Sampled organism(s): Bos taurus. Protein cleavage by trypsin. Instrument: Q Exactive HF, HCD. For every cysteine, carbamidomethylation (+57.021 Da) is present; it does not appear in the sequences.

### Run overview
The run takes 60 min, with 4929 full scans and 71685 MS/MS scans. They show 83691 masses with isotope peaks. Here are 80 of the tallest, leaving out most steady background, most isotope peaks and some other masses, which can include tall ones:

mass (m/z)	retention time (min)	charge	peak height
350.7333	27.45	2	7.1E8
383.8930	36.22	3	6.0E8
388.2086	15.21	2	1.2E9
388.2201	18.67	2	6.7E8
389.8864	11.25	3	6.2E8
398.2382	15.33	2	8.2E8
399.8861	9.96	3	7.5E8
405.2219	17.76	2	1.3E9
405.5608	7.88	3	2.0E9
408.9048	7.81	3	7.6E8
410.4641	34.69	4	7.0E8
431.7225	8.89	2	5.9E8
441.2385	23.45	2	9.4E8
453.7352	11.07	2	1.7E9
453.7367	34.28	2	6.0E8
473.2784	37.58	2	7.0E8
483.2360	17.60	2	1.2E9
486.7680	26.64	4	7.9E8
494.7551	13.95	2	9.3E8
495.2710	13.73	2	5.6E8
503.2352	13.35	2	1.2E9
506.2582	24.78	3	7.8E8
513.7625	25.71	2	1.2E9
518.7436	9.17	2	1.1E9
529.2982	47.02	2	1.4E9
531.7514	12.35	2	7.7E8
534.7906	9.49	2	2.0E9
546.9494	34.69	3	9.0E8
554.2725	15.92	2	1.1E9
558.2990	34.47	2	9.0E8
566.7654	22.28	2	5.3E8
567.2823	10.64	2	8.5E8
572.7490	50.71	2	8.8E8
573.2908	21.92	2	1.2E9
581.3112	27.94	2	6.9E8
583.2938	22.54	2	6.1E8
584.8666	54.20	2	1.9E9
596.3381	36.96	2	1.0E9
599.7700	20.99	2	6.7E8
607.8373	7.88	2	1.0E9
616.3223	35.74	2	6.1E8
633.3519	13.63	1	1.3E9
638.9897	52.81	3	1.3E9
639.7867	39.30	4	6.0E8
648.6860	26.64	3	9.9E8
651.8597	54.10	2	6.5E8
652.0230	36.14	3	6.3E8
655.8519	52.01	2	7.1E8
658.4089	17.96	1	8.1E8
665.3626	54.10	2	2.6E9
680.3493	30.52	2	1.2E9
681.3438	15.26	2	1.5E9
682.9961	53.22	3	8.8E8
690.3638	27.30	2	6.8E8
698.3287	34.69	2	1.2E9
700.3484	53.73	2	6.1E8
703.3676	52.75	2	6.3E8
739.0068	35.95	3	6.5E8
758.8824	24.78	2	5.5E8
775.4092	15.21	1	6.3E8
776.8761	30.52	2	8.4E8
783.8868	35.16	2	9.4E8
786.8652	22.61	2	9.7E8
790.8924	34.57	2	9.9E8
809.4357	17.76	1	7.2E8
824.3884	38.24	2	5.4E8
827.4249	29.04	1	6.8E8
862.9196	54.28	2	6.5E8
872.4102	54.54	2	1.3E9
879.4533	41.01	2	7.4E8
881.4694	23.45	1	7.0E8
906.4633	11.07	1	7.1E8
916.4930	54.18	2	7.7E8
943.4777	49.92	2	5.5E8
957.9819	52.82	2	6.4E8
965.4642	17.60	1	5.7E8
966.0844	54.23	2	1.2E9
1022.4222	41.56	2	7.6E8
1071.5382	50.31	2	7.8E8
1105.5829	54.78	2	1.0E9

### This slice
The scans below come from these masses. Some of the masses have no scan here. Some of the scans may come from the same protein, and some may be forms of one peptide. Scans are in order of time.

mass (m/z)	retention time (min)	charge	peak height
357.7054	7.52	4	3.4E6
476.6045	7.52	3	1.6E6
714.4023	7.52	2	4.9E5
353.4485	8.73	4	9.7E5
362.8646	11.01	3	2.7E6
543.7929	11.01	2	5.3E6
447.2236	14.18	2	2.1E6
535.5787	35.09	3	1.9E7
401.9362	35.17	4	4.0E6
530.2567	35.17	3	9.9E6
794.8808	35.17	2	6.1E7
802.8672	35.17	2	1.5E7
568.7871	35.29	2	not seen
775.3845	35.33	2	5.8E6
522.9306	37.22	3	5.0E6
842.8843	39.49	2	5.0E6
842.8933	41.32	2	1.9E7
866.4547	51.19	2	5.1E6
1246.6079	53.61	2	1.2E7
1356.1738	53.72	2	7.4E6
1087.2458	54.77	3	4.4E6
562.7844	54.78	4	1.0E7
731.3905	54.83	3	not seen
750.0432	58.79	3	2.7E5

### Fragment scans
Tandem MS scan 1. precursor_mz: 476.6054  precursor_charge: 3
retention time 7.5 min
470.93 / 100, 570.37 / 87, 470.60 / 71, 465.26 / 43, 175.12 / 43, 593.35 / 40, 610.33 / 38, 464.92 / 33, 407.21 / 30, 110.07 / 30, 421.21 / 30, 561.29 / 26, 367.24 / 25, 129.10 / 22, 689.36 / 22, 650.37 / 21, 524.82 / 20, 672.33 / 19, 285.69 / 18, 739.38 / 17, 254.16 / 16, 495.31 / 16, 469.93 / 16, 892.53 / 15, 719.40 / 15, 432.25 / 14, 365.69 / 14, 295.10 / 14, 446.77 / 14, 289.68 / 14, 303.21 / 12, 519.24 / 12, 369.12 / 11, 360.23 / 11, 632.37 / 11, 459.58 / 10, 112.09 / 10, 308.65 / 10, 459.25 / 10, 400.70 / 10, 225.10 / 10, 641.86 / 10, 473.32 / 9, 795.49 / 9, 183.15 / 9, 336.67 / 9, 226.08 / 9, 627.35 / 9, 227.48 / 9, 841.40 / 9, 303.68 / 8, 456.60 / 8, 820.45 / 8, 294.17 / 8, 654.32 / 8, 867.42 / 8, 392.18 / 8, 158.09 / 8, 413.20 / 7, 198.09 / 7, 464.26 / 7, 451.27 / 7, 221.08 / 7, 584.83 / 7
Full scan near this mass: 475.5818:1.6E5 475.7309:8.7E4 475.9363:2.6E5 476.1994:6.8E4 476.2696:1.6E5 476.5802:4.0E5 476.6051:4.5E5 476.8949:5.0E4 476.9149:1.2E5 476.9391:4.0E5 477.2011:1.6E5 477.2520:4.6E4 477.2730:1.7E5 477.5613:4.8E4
Peak annotations: precursor-NH3^3 470.93, y5 570.37, precursor-H2O^3 470.60, y1 175.12, y10^2 593.35, immonium H 110.07, b7-NH3^2 421.21, y11^2 650.37, y9^2 524.82, y5^2 285.69, y8 892.53, b6^2 365.69, y8^2 446.77, b4-NH3 519.24, y3 360.23, immonium R-NH3 112.09, b5-NH3^2 308.65, b2-H2O 225.10, y11-NH3^2 641.86, y4 473.32, y7 795.49, b2-NH3 226.08, b11^2 627.35, b7-NH3 841.40, internal HR 294.17, y1-NH3 158.09, y10-NH3^2 584.83
Best match: QNHRPPQPLKGR (98%)

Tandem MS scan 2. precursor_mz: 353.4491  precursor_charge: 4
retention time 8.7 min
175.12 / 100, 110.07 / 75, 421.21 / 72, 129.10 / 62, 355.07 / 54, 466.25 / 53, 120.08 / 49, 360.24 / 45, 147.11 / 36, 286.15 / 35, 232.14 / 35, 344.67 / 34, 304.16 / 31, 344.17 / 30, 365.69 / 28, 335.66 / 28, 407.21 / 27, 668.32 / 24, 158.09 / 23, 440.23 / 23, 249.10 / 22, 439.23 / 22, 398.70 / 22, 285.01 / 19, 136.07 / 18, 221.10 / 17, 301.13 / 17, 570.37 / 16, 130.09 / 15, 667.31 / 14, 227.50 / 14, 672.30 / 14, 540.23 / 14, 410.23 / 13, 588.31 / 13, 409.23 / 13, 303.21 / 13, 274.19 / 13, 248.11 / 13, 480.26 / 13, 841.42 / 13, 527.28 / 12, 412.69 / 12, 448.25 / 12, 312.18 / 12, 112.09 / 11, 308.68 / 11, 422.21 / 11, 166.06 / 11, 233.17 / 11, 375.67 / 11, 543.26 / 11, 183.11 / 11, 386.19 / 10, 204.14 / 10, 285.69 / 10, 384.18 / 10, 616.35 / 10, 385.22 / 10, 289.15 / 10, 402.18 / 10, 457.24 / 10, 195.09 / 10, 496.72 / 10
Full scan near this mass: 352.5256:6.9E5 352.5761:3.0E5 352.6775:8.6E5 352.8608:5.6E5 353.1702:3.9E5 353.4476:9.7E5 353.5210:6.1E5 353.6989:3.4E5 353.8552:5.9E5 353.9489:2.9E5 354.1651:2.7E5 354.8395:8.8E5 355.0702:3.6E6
Against scan 1, this peptide measures about 17.03 Da lighter. The peaks in common include that scan's y1, y3, y5 and y5^2.
Peak annotations: y1 175.12, immonium H 110.07, b7^2 421.21, y3 360.24, y2 232.14, y1-NH3 158.09, y5 570.37, b7 841.42, b7-NH3^2 412.69, immonium R-NH3 112.09, y5^2 285.69
Best match: (-17.03)-QNHRPPQPLKGR (90%)

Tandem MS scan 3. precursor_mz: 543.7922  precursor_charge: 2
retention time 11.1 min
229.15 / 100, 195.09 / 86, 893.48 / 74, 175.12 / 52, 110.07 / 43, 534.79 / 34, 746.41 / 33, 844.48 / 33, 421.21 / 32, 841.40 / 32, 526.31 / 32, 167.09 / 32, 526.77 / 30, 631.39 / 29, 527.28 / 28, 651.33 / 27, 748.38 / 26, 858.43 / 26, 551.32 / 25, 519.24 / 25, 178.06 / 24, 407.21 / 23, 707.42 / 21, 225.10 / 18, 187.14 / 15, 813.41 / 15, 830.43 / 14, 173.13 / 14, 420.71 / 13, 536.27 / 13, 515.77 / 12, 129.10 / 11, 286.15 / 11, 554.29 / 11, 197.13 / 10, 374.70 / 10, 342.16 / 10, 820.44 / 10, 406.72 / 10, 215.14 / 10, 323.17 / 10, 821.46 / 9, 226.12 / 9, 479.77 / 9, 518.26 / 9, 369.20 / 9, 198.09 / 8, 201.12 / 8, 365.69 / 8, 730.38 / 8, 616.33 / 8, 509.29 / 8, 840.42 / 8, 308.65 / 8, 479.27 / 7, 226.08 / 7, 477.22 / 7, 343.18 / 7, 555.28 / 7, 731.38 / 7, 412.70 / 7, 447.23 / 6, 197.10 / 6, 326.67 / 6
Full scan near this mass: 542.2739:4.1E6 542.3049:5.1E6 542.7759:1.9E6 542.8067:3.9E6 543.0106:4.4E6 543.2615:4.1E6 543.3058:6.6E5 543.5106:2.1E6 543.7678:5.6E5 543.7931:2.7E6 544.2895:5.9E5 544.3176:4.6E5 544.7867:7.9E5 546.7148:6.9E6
Against scan 1, the neutral mass is about 341.22 Da lighter. The peaks in common include that scan's b6^2. Moved by the same mass, divided by the ion's charge: scan 1's y8 to 551.32 (y5 here), y11^2 to 479.77 (y8^2 here).
Peak annotations: y2 229.15, immonium H 110.07, precursor-H2O^2 534.79, y7 844.48, b7-NH3^2 421.21, b7-NH3 841.40, b7 858.43, y5 551.32, b4-NH3 519.24, y6 707.42, b2-H2O 225.10, a7 830.43, b7-H2O^2 420.71, b4 536.27, internal PPQ 323.17, y8^2 479.77, b4-H2O 518.26, b6^2 365.69, b6 730.38, b7-H2O 840.42, b5-NH3^2 308.65, internal RPPQ 479.27, b2-NH3 226.08
Best match: QNHRPPQPL (99%)

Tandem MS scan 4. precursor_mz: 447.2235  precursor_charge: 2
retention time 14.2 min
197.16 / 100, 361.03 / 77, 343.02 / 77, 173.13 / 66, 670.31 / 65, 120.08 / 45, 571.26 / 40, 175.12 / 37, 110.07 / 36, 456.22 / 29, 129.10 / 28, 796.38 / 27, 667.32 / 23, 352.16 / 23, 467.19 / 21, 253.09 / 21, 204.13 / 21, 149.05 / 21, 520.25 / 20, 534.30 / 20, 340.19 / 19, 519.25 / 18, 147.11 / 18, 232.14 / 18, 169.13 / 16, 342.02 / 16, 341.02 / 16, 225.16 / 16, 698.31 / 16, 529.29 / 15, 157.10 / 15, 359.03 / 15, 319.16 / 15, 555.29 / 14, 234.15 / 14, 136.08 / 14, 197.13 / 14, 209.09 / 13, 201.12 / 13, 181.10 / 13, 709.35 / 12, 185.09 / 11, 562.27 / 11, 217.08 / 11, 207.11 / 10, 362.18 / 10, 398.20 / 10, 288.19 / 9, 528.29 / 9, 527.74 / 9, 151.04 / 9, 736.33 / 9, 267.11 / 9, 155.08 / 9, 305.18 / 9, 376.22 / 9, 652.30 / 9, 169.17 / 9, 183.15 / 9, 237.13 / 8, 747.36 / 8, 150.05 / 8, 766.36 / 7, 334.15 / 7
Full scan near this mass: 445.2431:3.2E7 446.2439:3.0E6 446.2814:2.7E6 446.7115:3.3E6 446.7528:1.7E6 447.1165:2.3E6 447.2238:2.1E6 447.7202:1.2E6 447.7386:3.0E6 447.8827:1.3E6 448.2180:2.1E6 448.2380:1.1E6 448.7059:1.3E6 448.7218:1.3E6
Peak annotations: immonium F 120.08, b6-H2O 571.26, y1-H2O 129.10, y8 796.38, y1 147.11, a2 157.10, y2 234.15, y7 709.35, b2 185.09, y6 562.27, y3 305.18, y4 376.22
Best match: PSFADAASK (90%)

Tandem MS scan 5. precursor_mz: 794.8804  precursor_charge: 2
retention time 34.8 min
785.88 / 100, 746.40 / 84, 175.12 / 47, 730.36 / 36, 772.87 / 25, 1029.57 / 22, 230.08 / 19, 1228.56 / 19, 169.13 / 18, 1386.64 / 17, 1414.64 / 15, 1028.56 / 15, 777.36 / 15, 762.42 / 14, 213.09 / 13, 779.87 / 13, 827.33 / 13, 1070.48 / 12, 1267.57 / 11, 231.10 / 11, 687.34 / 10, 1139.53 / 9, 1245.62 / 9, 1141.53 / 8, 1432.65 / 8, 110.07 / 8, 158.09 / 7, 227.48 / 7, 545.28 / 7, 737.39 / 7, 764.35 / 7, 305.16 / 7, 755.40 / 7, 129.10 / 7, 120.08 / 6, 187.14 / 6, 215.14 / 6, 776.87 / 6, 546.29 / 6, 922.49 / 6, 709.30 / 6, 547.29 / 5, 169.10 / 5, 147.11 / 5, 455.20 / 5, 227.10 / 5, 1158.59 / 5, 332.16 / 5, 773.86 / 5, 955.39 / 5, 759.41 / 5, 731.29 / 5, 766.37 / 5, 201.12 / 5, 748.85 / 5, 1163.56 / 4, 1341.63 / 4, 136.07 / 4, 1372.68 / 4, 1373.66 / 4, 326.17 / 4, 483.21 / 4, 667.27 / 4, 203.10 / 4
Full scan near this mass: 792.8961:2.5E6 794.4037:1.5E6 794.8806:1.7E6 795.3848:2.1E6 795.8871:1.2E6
Peak annotations: precursor-H2O^2 785.88, y1 175.12, y13^2 730.36, y11-NH3 1228.56, a13 1386.64, b13 1414.64, y6 762.42, b2-H2O 213.09, b8 827.33, y9-NH3 1070.48, b12 1267.57, b2 231.10, b11 1139.53, y10-NH3 1141.53, y1-NH3 158.09, y2-NH3 305.16, immonium F 120.08, internal TI-CO 187.14, internal TI 215.14, b9 955.39, internal IS 201.12, y12-NH3 1341.63, b3-H2O 326.17, a2 203.10
Best match: ETISASSEQLAQFR with a sodium ion in place of a proton (+21.982 Da); the site is not settled (90%)

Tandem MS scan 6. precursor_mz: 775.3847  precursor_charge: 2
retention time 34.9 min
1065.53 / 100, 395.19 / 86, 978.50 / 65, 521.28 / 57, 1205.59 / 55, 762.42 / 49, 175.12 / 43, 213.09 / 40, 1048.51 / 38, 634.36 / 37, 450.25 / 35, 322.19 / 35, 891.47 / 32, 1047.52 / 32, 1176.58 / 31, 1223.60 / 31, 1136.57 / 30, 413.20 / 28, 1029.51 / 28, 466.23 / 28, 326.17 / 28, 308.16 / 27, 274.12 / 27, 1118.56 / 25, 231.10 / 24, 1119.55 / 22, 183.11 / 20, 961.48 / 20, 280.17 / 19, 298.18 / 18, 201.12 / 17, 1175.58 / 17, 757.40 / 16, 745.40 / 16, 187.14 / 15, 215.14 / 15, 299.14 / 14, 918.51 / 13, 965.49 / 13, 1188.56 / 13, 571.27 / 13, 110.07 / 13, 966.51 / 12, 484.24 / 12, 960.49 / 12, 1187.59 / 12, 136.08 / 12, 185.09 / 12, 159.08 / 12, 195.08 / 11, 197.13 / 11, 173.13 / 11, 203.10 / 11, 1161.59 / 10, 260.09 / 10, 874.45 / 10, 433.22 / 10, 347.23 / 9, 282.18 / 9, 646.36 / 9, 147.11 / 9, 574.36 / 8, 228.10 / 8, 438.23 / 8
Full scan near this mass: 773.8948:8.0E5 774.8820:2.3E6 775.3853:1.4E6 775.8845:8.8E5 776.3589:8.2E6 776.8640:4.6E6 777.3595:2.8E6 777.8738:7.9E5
Peak annotations: no ion series assigned
Best match: unassigned

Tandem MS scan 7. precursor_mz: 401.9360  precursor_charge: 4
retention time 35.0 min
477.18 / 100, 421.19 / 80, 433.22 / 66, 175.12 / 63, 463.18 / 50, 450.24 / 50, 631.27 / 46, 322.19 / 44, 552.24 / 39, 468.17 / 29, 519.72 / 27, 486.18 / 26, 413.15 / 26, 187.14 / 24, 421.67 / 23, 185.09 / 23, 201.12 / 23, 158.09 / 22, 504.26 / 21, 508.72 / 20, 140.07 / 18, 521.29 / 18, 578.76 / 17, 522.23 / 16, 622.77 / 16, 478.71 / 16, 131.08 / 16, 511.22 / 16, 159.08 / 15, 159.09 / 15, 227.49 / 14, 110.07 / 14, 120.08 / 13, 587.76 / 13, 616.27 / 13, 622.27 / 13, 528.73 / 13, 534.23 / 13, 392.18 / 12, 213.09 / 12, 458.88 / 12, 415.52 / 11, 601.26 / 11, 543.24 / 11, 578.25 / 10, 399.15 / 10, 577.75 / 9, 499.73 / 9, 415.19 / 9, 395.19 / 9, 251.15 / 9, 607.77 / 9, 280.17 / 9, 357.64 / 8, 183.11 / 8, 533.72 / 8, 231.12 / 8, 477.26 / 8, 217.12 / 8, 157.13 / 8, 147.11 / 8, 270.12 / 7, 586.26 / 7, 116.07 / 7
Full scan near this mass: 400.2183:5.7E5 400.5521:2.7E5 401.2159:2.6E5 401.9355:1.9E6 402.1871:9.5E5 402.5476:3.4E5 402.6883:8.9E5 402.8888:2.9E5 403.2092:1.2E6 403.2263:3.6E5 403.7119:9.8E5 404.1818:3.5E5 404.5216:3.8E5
Peak annotations: y3-NH3 433.22, y1 175.12, y3 450.24, y11^2 631.27, y2 322.19, y9^2 552.24, y1-NH3 158.09, y4-NH3 504.26, y8^2 508.72, y4 521.29, y10-H2O^2 578.76, y11-NH3^2 622.77, immonium F 120.08, y10^2 587.76, y11-H2O^2 622.27, b2-H2O 213.09, y9-H2O^2 543.24, y8-H2O^2 499.73, y3-NH3^2 217.12
Best match: ETISASSEQLAQFR with a calcium ion in place of two protons (+37.947 Da); the site is not settled (90%)

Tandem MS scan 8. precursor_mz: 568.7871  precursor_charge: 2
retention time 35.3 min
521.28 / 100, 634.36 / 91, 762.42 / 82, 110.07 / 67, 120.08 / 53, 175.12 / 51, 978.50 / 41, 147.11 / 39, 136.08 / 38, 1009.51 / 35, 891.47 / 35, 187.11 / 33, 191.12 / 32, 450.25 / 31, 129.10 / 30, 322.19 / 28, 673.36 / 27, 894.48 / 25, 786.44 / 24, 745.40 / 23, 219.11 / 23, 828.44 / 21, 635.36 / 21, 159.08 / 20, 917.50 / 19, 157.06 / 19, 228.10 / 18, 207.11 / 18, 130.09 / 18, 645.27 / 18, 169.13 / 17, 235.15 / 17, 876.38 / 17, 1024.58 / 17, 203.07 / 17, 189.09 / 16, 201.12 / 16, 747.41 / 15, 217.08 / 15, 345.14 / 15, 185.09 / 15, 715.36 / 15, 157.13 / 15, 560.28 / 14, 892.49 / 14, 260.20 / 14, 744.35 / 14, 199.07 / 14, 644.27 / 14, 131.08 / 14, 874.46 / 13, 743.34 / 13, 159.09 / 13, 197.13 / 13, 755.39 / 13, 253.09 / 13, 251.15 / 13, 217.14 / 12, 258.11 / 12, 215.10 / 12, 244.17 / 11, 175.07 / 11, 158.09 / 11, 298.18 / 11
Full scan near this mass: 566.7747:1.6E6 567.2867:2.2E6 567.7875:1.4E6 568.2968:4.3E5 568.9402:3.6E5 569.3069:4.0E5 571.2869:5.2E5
Relative to scan 7, this peptide measures about 468.16 Da lighter. The peaks in common include that scan's y1, y2, y3 and y4.
Peak annotations: y4 521.28, y5 634.36, y6 762.42, immonium F 120.08, y1 175.12, y8 978.50, y7 891.47, y3 450.25, y2 322.19, y6-NH3 745.40, b2 159.08, internal SS-H2O 157.06, b3-H2O 228.10, internal SEQ 345.14, a2 131.08, internal EQ 258.11, internal SS 175.07, y1-NH3 158.09
Best match: ASSEQLAQFR (99%)

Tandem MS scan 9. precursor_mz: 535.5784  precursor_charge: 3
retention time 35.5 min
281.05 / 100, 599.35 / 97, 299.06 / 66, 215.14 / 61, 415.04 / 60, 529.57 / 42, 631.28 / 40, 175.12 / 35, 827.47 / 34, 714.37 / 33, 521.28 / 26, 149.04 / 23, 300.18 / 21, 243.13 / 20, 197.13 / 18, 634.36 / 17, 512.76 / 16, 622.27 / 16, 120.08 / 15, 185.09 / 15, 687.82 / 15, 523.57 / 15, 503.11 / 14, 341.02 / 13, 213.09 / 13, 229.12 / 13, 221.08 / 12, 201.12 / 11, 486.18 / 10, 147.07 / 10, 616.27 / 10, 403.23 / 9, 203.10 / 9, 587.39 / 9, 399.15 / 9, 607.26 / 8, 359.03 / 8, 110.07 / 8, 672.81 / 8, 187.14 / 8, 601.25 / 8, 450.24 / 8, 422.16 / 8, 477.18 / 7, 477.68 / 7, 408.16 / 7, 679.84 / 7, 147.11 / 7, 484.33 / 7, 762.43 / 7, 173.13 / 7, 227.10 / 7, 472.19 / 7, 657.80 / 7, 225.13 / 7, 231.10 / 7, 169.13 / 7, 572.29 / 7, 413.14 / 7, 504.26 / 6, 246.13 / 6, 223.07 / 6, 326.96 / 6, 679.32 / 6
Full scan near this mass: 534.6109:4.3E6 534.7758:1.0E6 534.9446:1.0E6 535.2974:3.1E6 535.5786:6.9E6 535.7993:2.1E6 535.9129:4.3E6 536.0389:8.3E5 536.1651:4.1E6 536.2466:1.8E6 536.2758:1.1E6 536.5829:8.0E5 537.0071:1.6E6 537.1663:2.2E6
Same neutral mass as scan 7, at another charge and at about the same time. Shared peaks include that scan's y1, y3, y4 and y11^2.
Peak annotations: precursor-H2O^3 529.57, y11^2 631.28, y1 175.12, y4 521.28, y5 634.36, y11-H2O^2 622.27, immonium F 120.08, y12^2 687.82, b2-H2O 213.09, a2 203.10, y3 450.24, y6 762.43, b2 231.10, y4-NH3 504.26
Best match: ETISASSEQLAQFR, carrying a calcium ion in place of two protons (+37.947 Da) at an undetermined site (90%)

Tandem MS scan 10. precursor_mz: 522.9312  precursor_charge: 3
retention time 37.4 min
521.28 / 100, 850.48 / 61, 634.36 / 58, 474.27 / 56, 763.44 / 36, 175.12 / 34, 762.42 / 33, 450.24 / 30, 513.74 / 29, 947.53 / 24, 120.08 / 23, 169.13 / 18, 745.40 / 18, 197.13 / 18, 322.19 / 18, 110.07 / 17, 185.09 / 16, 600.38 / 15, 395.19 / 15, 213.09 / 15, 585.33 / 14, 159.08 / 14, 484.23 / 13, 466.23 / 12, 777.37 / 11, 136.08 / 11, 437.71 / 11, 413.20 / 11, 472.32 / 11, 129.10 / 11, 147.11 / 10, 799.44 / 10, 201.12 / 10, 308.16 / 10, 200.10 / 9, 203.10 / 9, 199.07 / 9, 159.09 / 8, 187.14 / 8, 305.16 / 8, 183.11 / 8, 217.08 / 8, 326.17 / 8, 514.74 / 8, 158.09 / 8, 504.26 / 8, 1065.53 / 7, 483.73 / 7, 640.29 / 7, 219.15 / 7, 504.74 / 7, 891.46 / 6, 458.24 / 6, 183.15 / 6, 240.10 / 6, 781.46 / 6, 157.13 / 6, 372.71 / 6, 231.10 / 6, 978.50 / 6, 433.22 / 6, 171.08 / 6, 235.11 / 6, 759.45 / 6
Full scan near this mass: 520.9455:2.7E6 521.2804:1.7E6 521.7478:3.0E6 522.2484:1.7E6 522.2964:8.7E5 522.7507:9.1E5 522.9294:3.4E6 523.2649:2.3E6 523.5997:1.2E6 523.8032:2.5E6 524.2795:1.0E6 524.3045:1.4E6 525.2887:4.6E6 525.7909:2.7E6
Compared with scan 5, this peptide measures about 21.97 Da lighter. Recurring here: that scan's b2, y1 and y6.
Peak annotations: y4 521.28, y5 634.36, y1 175.12, y6 762.42, y3 450.24, immonium F 120.08, y6-NH3 745.40, y2 322.19, b2-H2O 213.09, internal SA 159.08, b4-H2O 413.20, internal IS 201.12, internal AQ 200.10, a2 203.10, internal SE-H2O 199.07, y2-NH3 305.16, internal IS-H2O 183.11, internal SE 217.08, b3-H2O 326.17, y1-NH3 158.09, y4-NH3 504.26, y9 1065.53, y7 891.46, b2 231.10, y8 978.50, y3-NH3 433.22
Best match: ETISASSEQLAQFR (99%)

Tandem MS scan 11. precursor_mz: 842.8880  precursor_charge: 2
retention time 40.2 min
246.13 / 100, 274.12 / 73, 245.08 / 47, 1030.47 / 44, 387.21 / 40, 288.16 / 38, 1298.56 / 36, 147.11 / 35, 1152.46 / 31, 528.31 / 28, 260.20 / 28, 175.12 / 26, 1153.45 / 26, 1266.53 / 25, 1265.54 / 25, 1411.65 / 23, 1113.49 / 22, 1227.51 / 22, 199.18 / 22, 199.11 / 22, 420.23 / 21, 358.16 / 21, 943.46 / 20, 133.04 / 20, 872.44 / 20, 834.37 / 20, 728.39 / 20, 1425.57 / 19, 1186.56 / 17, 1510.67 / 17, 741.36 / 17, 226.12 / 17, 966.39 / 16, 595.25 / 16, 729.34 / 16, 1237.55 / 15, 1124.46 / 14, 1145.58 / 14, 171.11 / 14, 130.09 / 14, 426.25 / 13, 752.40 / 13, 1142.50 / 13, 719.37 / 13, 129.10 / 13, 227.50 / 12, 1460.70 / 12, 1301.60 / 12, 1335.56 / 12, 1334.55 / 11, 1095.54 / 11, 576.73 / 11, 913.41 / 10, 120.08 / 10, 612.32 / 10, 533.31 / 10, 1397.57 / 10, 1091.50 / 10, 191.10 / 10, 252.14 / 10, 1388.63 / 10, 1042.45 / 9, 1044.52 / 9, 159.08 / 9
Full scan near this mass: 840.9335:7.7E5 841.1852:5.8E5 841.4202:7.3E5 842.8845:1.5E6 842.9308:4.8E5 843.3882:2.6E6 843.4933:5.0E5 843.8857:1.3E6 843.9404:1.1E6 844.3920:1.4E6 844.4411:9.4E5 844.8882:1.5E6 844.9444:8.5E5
Peak annotations: a2 246.13, b2 274.12, b3 387.21, y12 1298.56, y1 147.11, b11 1152.46, y2 260.20, b12 1265.54, y13 1411.65, y10 1113.49, y11 1227.51, y3 420.23, a1 133.04, precursor-NH3^2 834.37, b13 1425.57, b9 966.39, a12 1237.55, a11 1124.46, y1-NH3 130.09, y6 719.37, y1-H2O 129.10, y8 913.41, y4 533.31, a13 1397.57, y9 1042.45
Best match: CLLANAEGDGELCIK + a sodium ion in place of a proton (+21.982 Da) (site open) (90%)

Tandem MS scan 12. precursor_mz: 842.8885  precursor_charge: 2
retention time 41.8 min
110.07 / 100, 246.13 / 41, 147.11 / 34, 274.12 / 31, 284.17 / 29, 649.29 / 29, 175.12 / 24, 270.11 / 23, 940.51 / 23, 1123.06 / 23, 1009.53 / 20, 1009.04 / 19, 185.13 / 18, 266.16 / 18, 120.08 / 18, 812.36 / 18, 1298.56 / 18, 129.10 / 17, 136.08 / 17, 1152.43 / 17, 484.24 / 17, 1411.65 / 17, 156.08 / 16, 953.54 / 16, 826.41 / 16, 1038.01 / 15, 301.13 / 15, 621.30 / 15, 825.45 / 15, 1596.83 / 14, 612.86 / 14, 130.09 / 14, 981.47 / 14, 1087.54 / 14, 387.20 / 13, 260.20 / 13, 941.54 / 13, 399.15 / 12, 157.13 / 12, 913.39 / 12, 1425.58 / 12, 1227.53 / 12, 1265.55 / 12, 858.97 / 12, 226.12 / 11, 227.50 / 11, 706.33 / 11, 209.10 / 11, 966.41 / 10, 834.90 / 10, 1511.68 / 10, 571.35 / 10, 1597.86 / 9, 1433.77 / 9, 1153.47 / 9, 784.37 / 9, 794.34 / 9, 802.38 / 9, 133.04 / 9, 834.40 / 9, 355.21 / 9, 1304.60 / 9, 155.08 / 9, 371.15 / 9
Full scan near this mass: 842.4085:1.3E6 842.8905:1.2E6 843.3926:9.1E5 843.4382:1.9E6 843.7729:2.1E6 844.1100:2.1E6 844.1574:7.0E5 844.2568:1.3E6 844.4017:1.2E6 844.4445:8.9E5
The same precursor as scan 11, but 2 min later. A modification may sit on another residue here, which would move the fragments between the two sites. Recurring here: scan 11's b9, b12, b13, y1, y2, y11, y12 and y13.
Peak annotations: a2 246.13, y1 147.11, b2 274.12, y12 1298.56, y1-H2O 129.10, y13 1411.65, y1-NH3 130.09, b3 387.20, y2 260.20, b13 1425.58, y11 1227.53, b12 1265.55, y13^2 706.33, b9 966.41, b7 794.34, a1 133.04, y7 834.40
Best match: CLLANAEGDGELCIK with a sodium ion in place of a proton (+21.982 Da); the site is not settled (90%)

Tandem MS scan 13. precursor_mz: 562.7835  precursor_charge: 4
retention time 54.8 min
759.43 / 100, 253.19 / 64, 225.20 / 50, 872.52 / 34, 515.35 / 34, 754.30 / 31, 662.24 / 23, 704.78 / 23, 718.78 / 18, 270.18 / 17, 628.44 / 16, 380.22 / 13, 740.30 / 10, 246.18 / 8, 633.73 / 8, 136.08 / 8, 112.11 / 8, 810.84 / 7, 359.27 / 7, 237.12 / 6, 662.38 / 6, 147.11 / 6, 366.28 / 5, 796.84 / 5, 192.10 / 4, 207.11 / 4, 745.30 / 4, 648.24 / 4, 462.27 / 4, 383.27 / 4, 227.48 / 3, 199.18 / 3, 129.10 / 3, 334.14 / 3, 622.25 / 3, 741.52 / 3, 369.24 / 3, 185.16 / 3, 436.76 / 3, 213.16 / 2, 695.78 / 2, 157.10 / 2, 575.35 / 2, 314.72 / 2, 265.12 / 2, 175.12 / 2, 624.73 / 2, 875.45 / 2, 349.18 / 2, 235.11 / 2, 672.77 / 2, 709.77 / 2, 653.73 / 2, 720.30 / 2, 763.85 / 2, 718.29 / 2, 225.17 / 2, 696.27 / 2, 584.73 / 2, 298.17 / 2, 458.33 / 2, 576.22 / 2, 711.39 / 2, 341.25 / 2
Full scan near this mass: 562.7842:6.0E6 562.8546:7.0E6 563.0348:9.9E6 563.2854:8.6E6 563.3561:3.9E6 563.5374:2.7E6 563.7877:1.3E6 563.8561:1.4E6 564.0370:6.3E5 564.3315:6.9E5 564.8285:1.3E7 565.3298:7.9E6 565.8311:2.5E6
Peak annotations: y5 515.35, y6 628.44, y2 246.18, immonium Y 136.08, y3 359.27, a2 237.12, y1 147.11, y1-H2O 129.10, b3-H2O 334.14, y7 741.52, y6^2 314.72, b2 265.12, y18^2 875.45, y4 458.33, y14^2 711.39, y3-H2O 341.25
Best match: YTSFADAASQADGLALIGVLVK with a calcium ion in place of two protons (+37.947 Da); the site is not settled (40%) / another sequence or form (60%)

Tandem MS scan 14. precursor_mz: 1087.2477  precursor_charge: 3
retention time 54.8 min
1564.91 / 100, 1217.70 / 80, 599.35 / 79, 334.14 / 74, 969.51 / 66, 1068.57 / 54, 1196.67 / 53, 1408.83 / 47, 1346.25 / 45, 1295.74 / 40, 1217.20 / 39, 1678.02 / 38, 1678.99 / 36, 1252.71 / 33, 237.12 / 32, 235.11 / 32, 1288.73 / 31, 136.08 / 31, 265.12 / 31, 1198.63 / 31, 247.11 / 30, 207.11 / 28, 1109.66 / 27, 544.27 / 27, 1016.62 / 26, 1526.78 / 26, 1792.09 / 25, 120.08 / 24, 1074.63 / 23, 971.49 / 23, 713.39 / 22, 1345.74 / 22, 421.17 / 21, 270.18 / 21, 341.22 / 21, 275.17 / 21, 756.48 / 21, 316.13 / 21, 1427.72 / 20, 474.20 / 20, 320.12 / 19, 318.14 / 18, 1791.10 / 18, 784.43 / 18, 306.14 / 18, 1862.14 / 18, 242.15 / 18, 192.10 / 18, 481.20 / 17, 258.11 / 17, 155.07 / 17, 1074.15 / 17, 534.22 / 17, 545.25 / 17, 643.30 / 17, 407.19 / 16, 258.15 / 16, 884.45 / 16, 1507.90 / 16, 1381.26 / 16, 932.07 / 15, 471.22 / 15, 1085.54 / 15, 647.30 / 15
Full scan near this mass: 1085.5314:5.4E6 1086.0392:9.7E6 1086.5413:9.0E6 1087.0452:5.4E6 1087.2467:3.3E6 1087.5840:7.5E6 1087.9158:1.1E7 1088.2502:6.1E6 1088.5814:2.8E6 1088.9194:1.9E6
Peak annotations: y15 1564.91, y24^2+i 1217.70, y5 599.35, b3-H2O 334.14, y9 969.51, y10 1068.57, y11 1196.67, y13 1408.83, y27^2+i 1346.25, y12 1295.74, y24^2 1217.20, y16 1678.02, y25^2 1252.71, a2 237.12, internal SF 235.11, immonium Y 136.08, b2 265.12, b2-H2O 247.11, internal SF-CO 207.11, y22^2 1109.66, y20^2 1016.62, immonium F 120.08, y6 713.39, y27^2 1345.74, internal SFAD 421.17, internal IGV 270.18, y2 275.17, b29-H2O^2 1427.72, y17 1791.10, y7 784.43, internal SFA 306.14, y18 1862.14, internal LQ 242.15, b4-H2O 481.20, internal ADA 258.11, y21^2 1074.15, internal TSFA 407.19, y2-NH3 258.15, y14 1507.90, y28^2 1381.26
Best match: YTSFADAASQADGLALIGVLVKVGQANPNLQK (99%)

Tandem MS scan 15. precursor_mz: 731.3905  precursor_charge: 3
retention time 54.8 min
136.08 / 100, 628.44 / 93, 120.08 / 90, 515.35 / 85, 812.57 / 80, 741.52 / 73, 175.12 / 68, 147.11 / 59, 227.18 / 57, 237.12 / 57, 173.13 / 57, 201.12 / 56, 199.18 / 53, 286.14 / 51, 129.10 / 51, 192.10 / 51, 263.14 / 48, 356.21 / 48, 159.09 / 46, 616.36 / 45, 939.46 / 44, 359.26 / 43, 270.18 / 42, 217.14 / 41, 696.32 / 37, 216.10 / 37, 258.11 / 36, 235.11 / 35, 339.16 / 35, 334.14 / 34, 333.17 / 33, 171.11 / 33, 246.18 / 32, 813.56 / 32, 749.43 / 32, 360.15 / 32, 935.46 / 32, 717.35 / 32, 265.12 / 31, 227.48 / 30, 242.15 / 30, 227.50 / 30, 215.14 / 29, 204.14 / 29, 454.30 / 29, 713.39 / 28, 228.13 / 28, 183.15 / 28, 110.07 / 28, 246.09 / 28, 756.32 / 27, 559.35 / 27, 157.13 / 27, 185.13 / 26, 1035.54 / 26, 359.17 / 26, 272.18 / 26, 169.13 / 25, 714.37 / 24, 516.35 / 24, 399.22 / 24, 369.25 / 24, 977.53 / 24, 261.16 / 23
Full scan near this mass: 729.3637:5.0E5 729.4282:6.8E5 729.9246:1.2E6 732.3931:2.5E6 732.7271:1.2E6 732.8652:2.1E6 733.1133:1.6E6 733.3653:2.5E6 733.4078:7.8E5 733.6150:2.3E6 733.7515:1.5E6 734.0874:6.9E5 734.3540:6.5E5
Peak annotations: immonium Y 136.08, y6 628.44, immonium F 120.08, y5 515.35, y8 812.57, y7 741.52, y1 147.11, a2 237.12, y1-H2O 129.10, y3 359.26, internal IGV 270.18, internal ADA 258.11, b3-H2O 334.14, y2 246.18, b2 265.12, internal GLA 242.15, b7 756.32, internal GVLV 369.25
Best match: YTSFADAASQAD(-18.01)GLALIGVLVK (20%) / YTSFADAAS(-18.01)QADGLALIGVLVK (15%) / another sequence or form (65%)

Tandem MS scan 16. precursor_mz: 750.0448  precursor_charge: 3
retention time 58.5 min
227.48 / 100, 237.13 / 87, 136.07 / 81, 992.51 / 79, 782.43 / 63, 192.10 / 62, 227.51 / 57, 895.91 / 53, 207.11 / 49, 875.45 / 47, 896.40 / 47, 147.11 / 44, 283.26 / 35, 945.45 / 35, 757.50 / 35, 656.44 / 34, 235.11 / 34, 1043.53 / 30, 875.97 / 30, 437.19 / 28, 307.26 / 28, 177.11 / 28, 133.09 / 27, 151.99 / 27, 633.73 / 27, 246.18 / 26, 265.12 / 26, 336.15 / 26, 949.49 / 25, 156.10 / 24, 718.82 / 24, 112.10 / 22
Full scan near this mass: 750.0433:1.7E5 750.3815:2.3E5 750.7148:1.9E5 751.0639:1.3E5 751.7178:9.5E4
Peak annotations: a2 237.13, immonium Y 136.07, y20^2 992.51, y16^2 782.43, y18^2 875.45, y1 147.11, y2 246.18, internal TSF 336.15
Best match: YTSFADAASQADGLALIGVLVK + a potassium ion in place of a proton (+37.956 Da) (site open) (25%) / another sequence or form (75%)

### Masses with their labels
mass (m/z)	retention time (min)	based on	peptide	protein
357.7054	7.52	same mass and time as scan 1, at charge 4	QNHRPPQPLKGR	a variant or close relative of CA1
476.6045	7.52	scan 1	QNHRPPQPLKGR	a variant or close relative of CA1
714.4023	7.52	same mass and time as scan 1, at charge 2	QNHRPPQPLKGR	a variant or close relative of CA1
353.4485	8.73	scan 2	(-17.03)-QNHRPPQPLKGR	a variant or close relative of CA1
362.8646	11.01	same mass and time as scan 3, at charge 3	QNHRPPQPL	a variant or close relative of CA1
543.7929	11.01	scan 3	QNHRPPQPL	a variant or close relative of CA1
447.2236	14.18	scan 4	PSFADAASK	a variant or close relative of CA1
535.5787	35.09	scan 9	ETISASSEQLAQFR with a calcium ion in place of two protons (+37.947 Da); the site is not settled	a variant or close relative of CA1
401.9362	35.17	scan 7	ETISASSEQLAQFR + a calcium ion in place of two protons (+37.947 Da) (site open)	a variant or close relative of CA1
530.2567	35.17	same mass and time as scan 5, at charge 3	ETISASSEQLAQFR plus a sodium ion in place of a proton (+21.982 Da), site not determined	a variant or close relative of CA1
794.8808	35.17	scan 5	ETISASSEQLAQFR plus a sodium ion in place of a proton (+21.982 Da), site not determined	a variant or close relative of CA1
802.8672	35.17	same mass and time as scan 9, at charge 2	ETISASSEQLAQFR plus a calcium ion in place of two protons (+37.947 Da), site not determined	a variant or close relative of CA1
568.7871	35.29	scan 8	ASSEQLAQFR	a variant or close relative of CA1
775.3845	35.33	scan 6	unassigned	-
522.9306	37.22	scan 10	ETISASSEQLAQFR	a variant or close relative of CA1
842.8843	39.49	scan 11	CLLANAEGDGELCIK, carrying a sodium ion in place of a proton (+21.982 Da) at an undetermined site	a variant or close relative of CA1
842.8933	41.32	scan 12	CLLANAEGDGELCIK with a sodium ion in place of a proton (+21.982 Da) (unlocalised)	a variant or close relative of CA1
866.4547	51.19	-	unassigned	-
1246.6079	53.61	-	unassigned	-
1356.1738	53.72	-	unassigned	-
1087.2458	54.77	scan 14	YTSFADAASQADGLALIGVLVKVGQANPNLQK	a variant or close relative of CA1
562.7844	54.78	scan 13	YTSFADAASQADGLALIGVLVK and a calcium ion in place of two protons (+37.947 Da), position not fixed by the fragments (only a guess)	a variant or close relative of CA1, if the peptide is right
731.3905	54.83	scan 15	YTSFADAASQAD(-18.01)GLALIGVLVK (only a guess)	a variant or close relative of CA1, if the peptide is right
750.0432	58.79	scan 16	YTSFADAASQADGLALIGVLVK with a potassium ion in place of a proton (+37.956 Da) (unlocalised) (only a guess)	a variant or close relative of CA1, if the peptide is right

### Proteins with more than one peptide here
- Scans 1, 2, 3, 4, 5, 7, 8, 9, 10, 11, 12 and 14: 7 peptides of Carbonic anhydrase 1 (CA1, Q1LZA1) or of its close relatives. Scans 13, 15 and 16 may belong here too.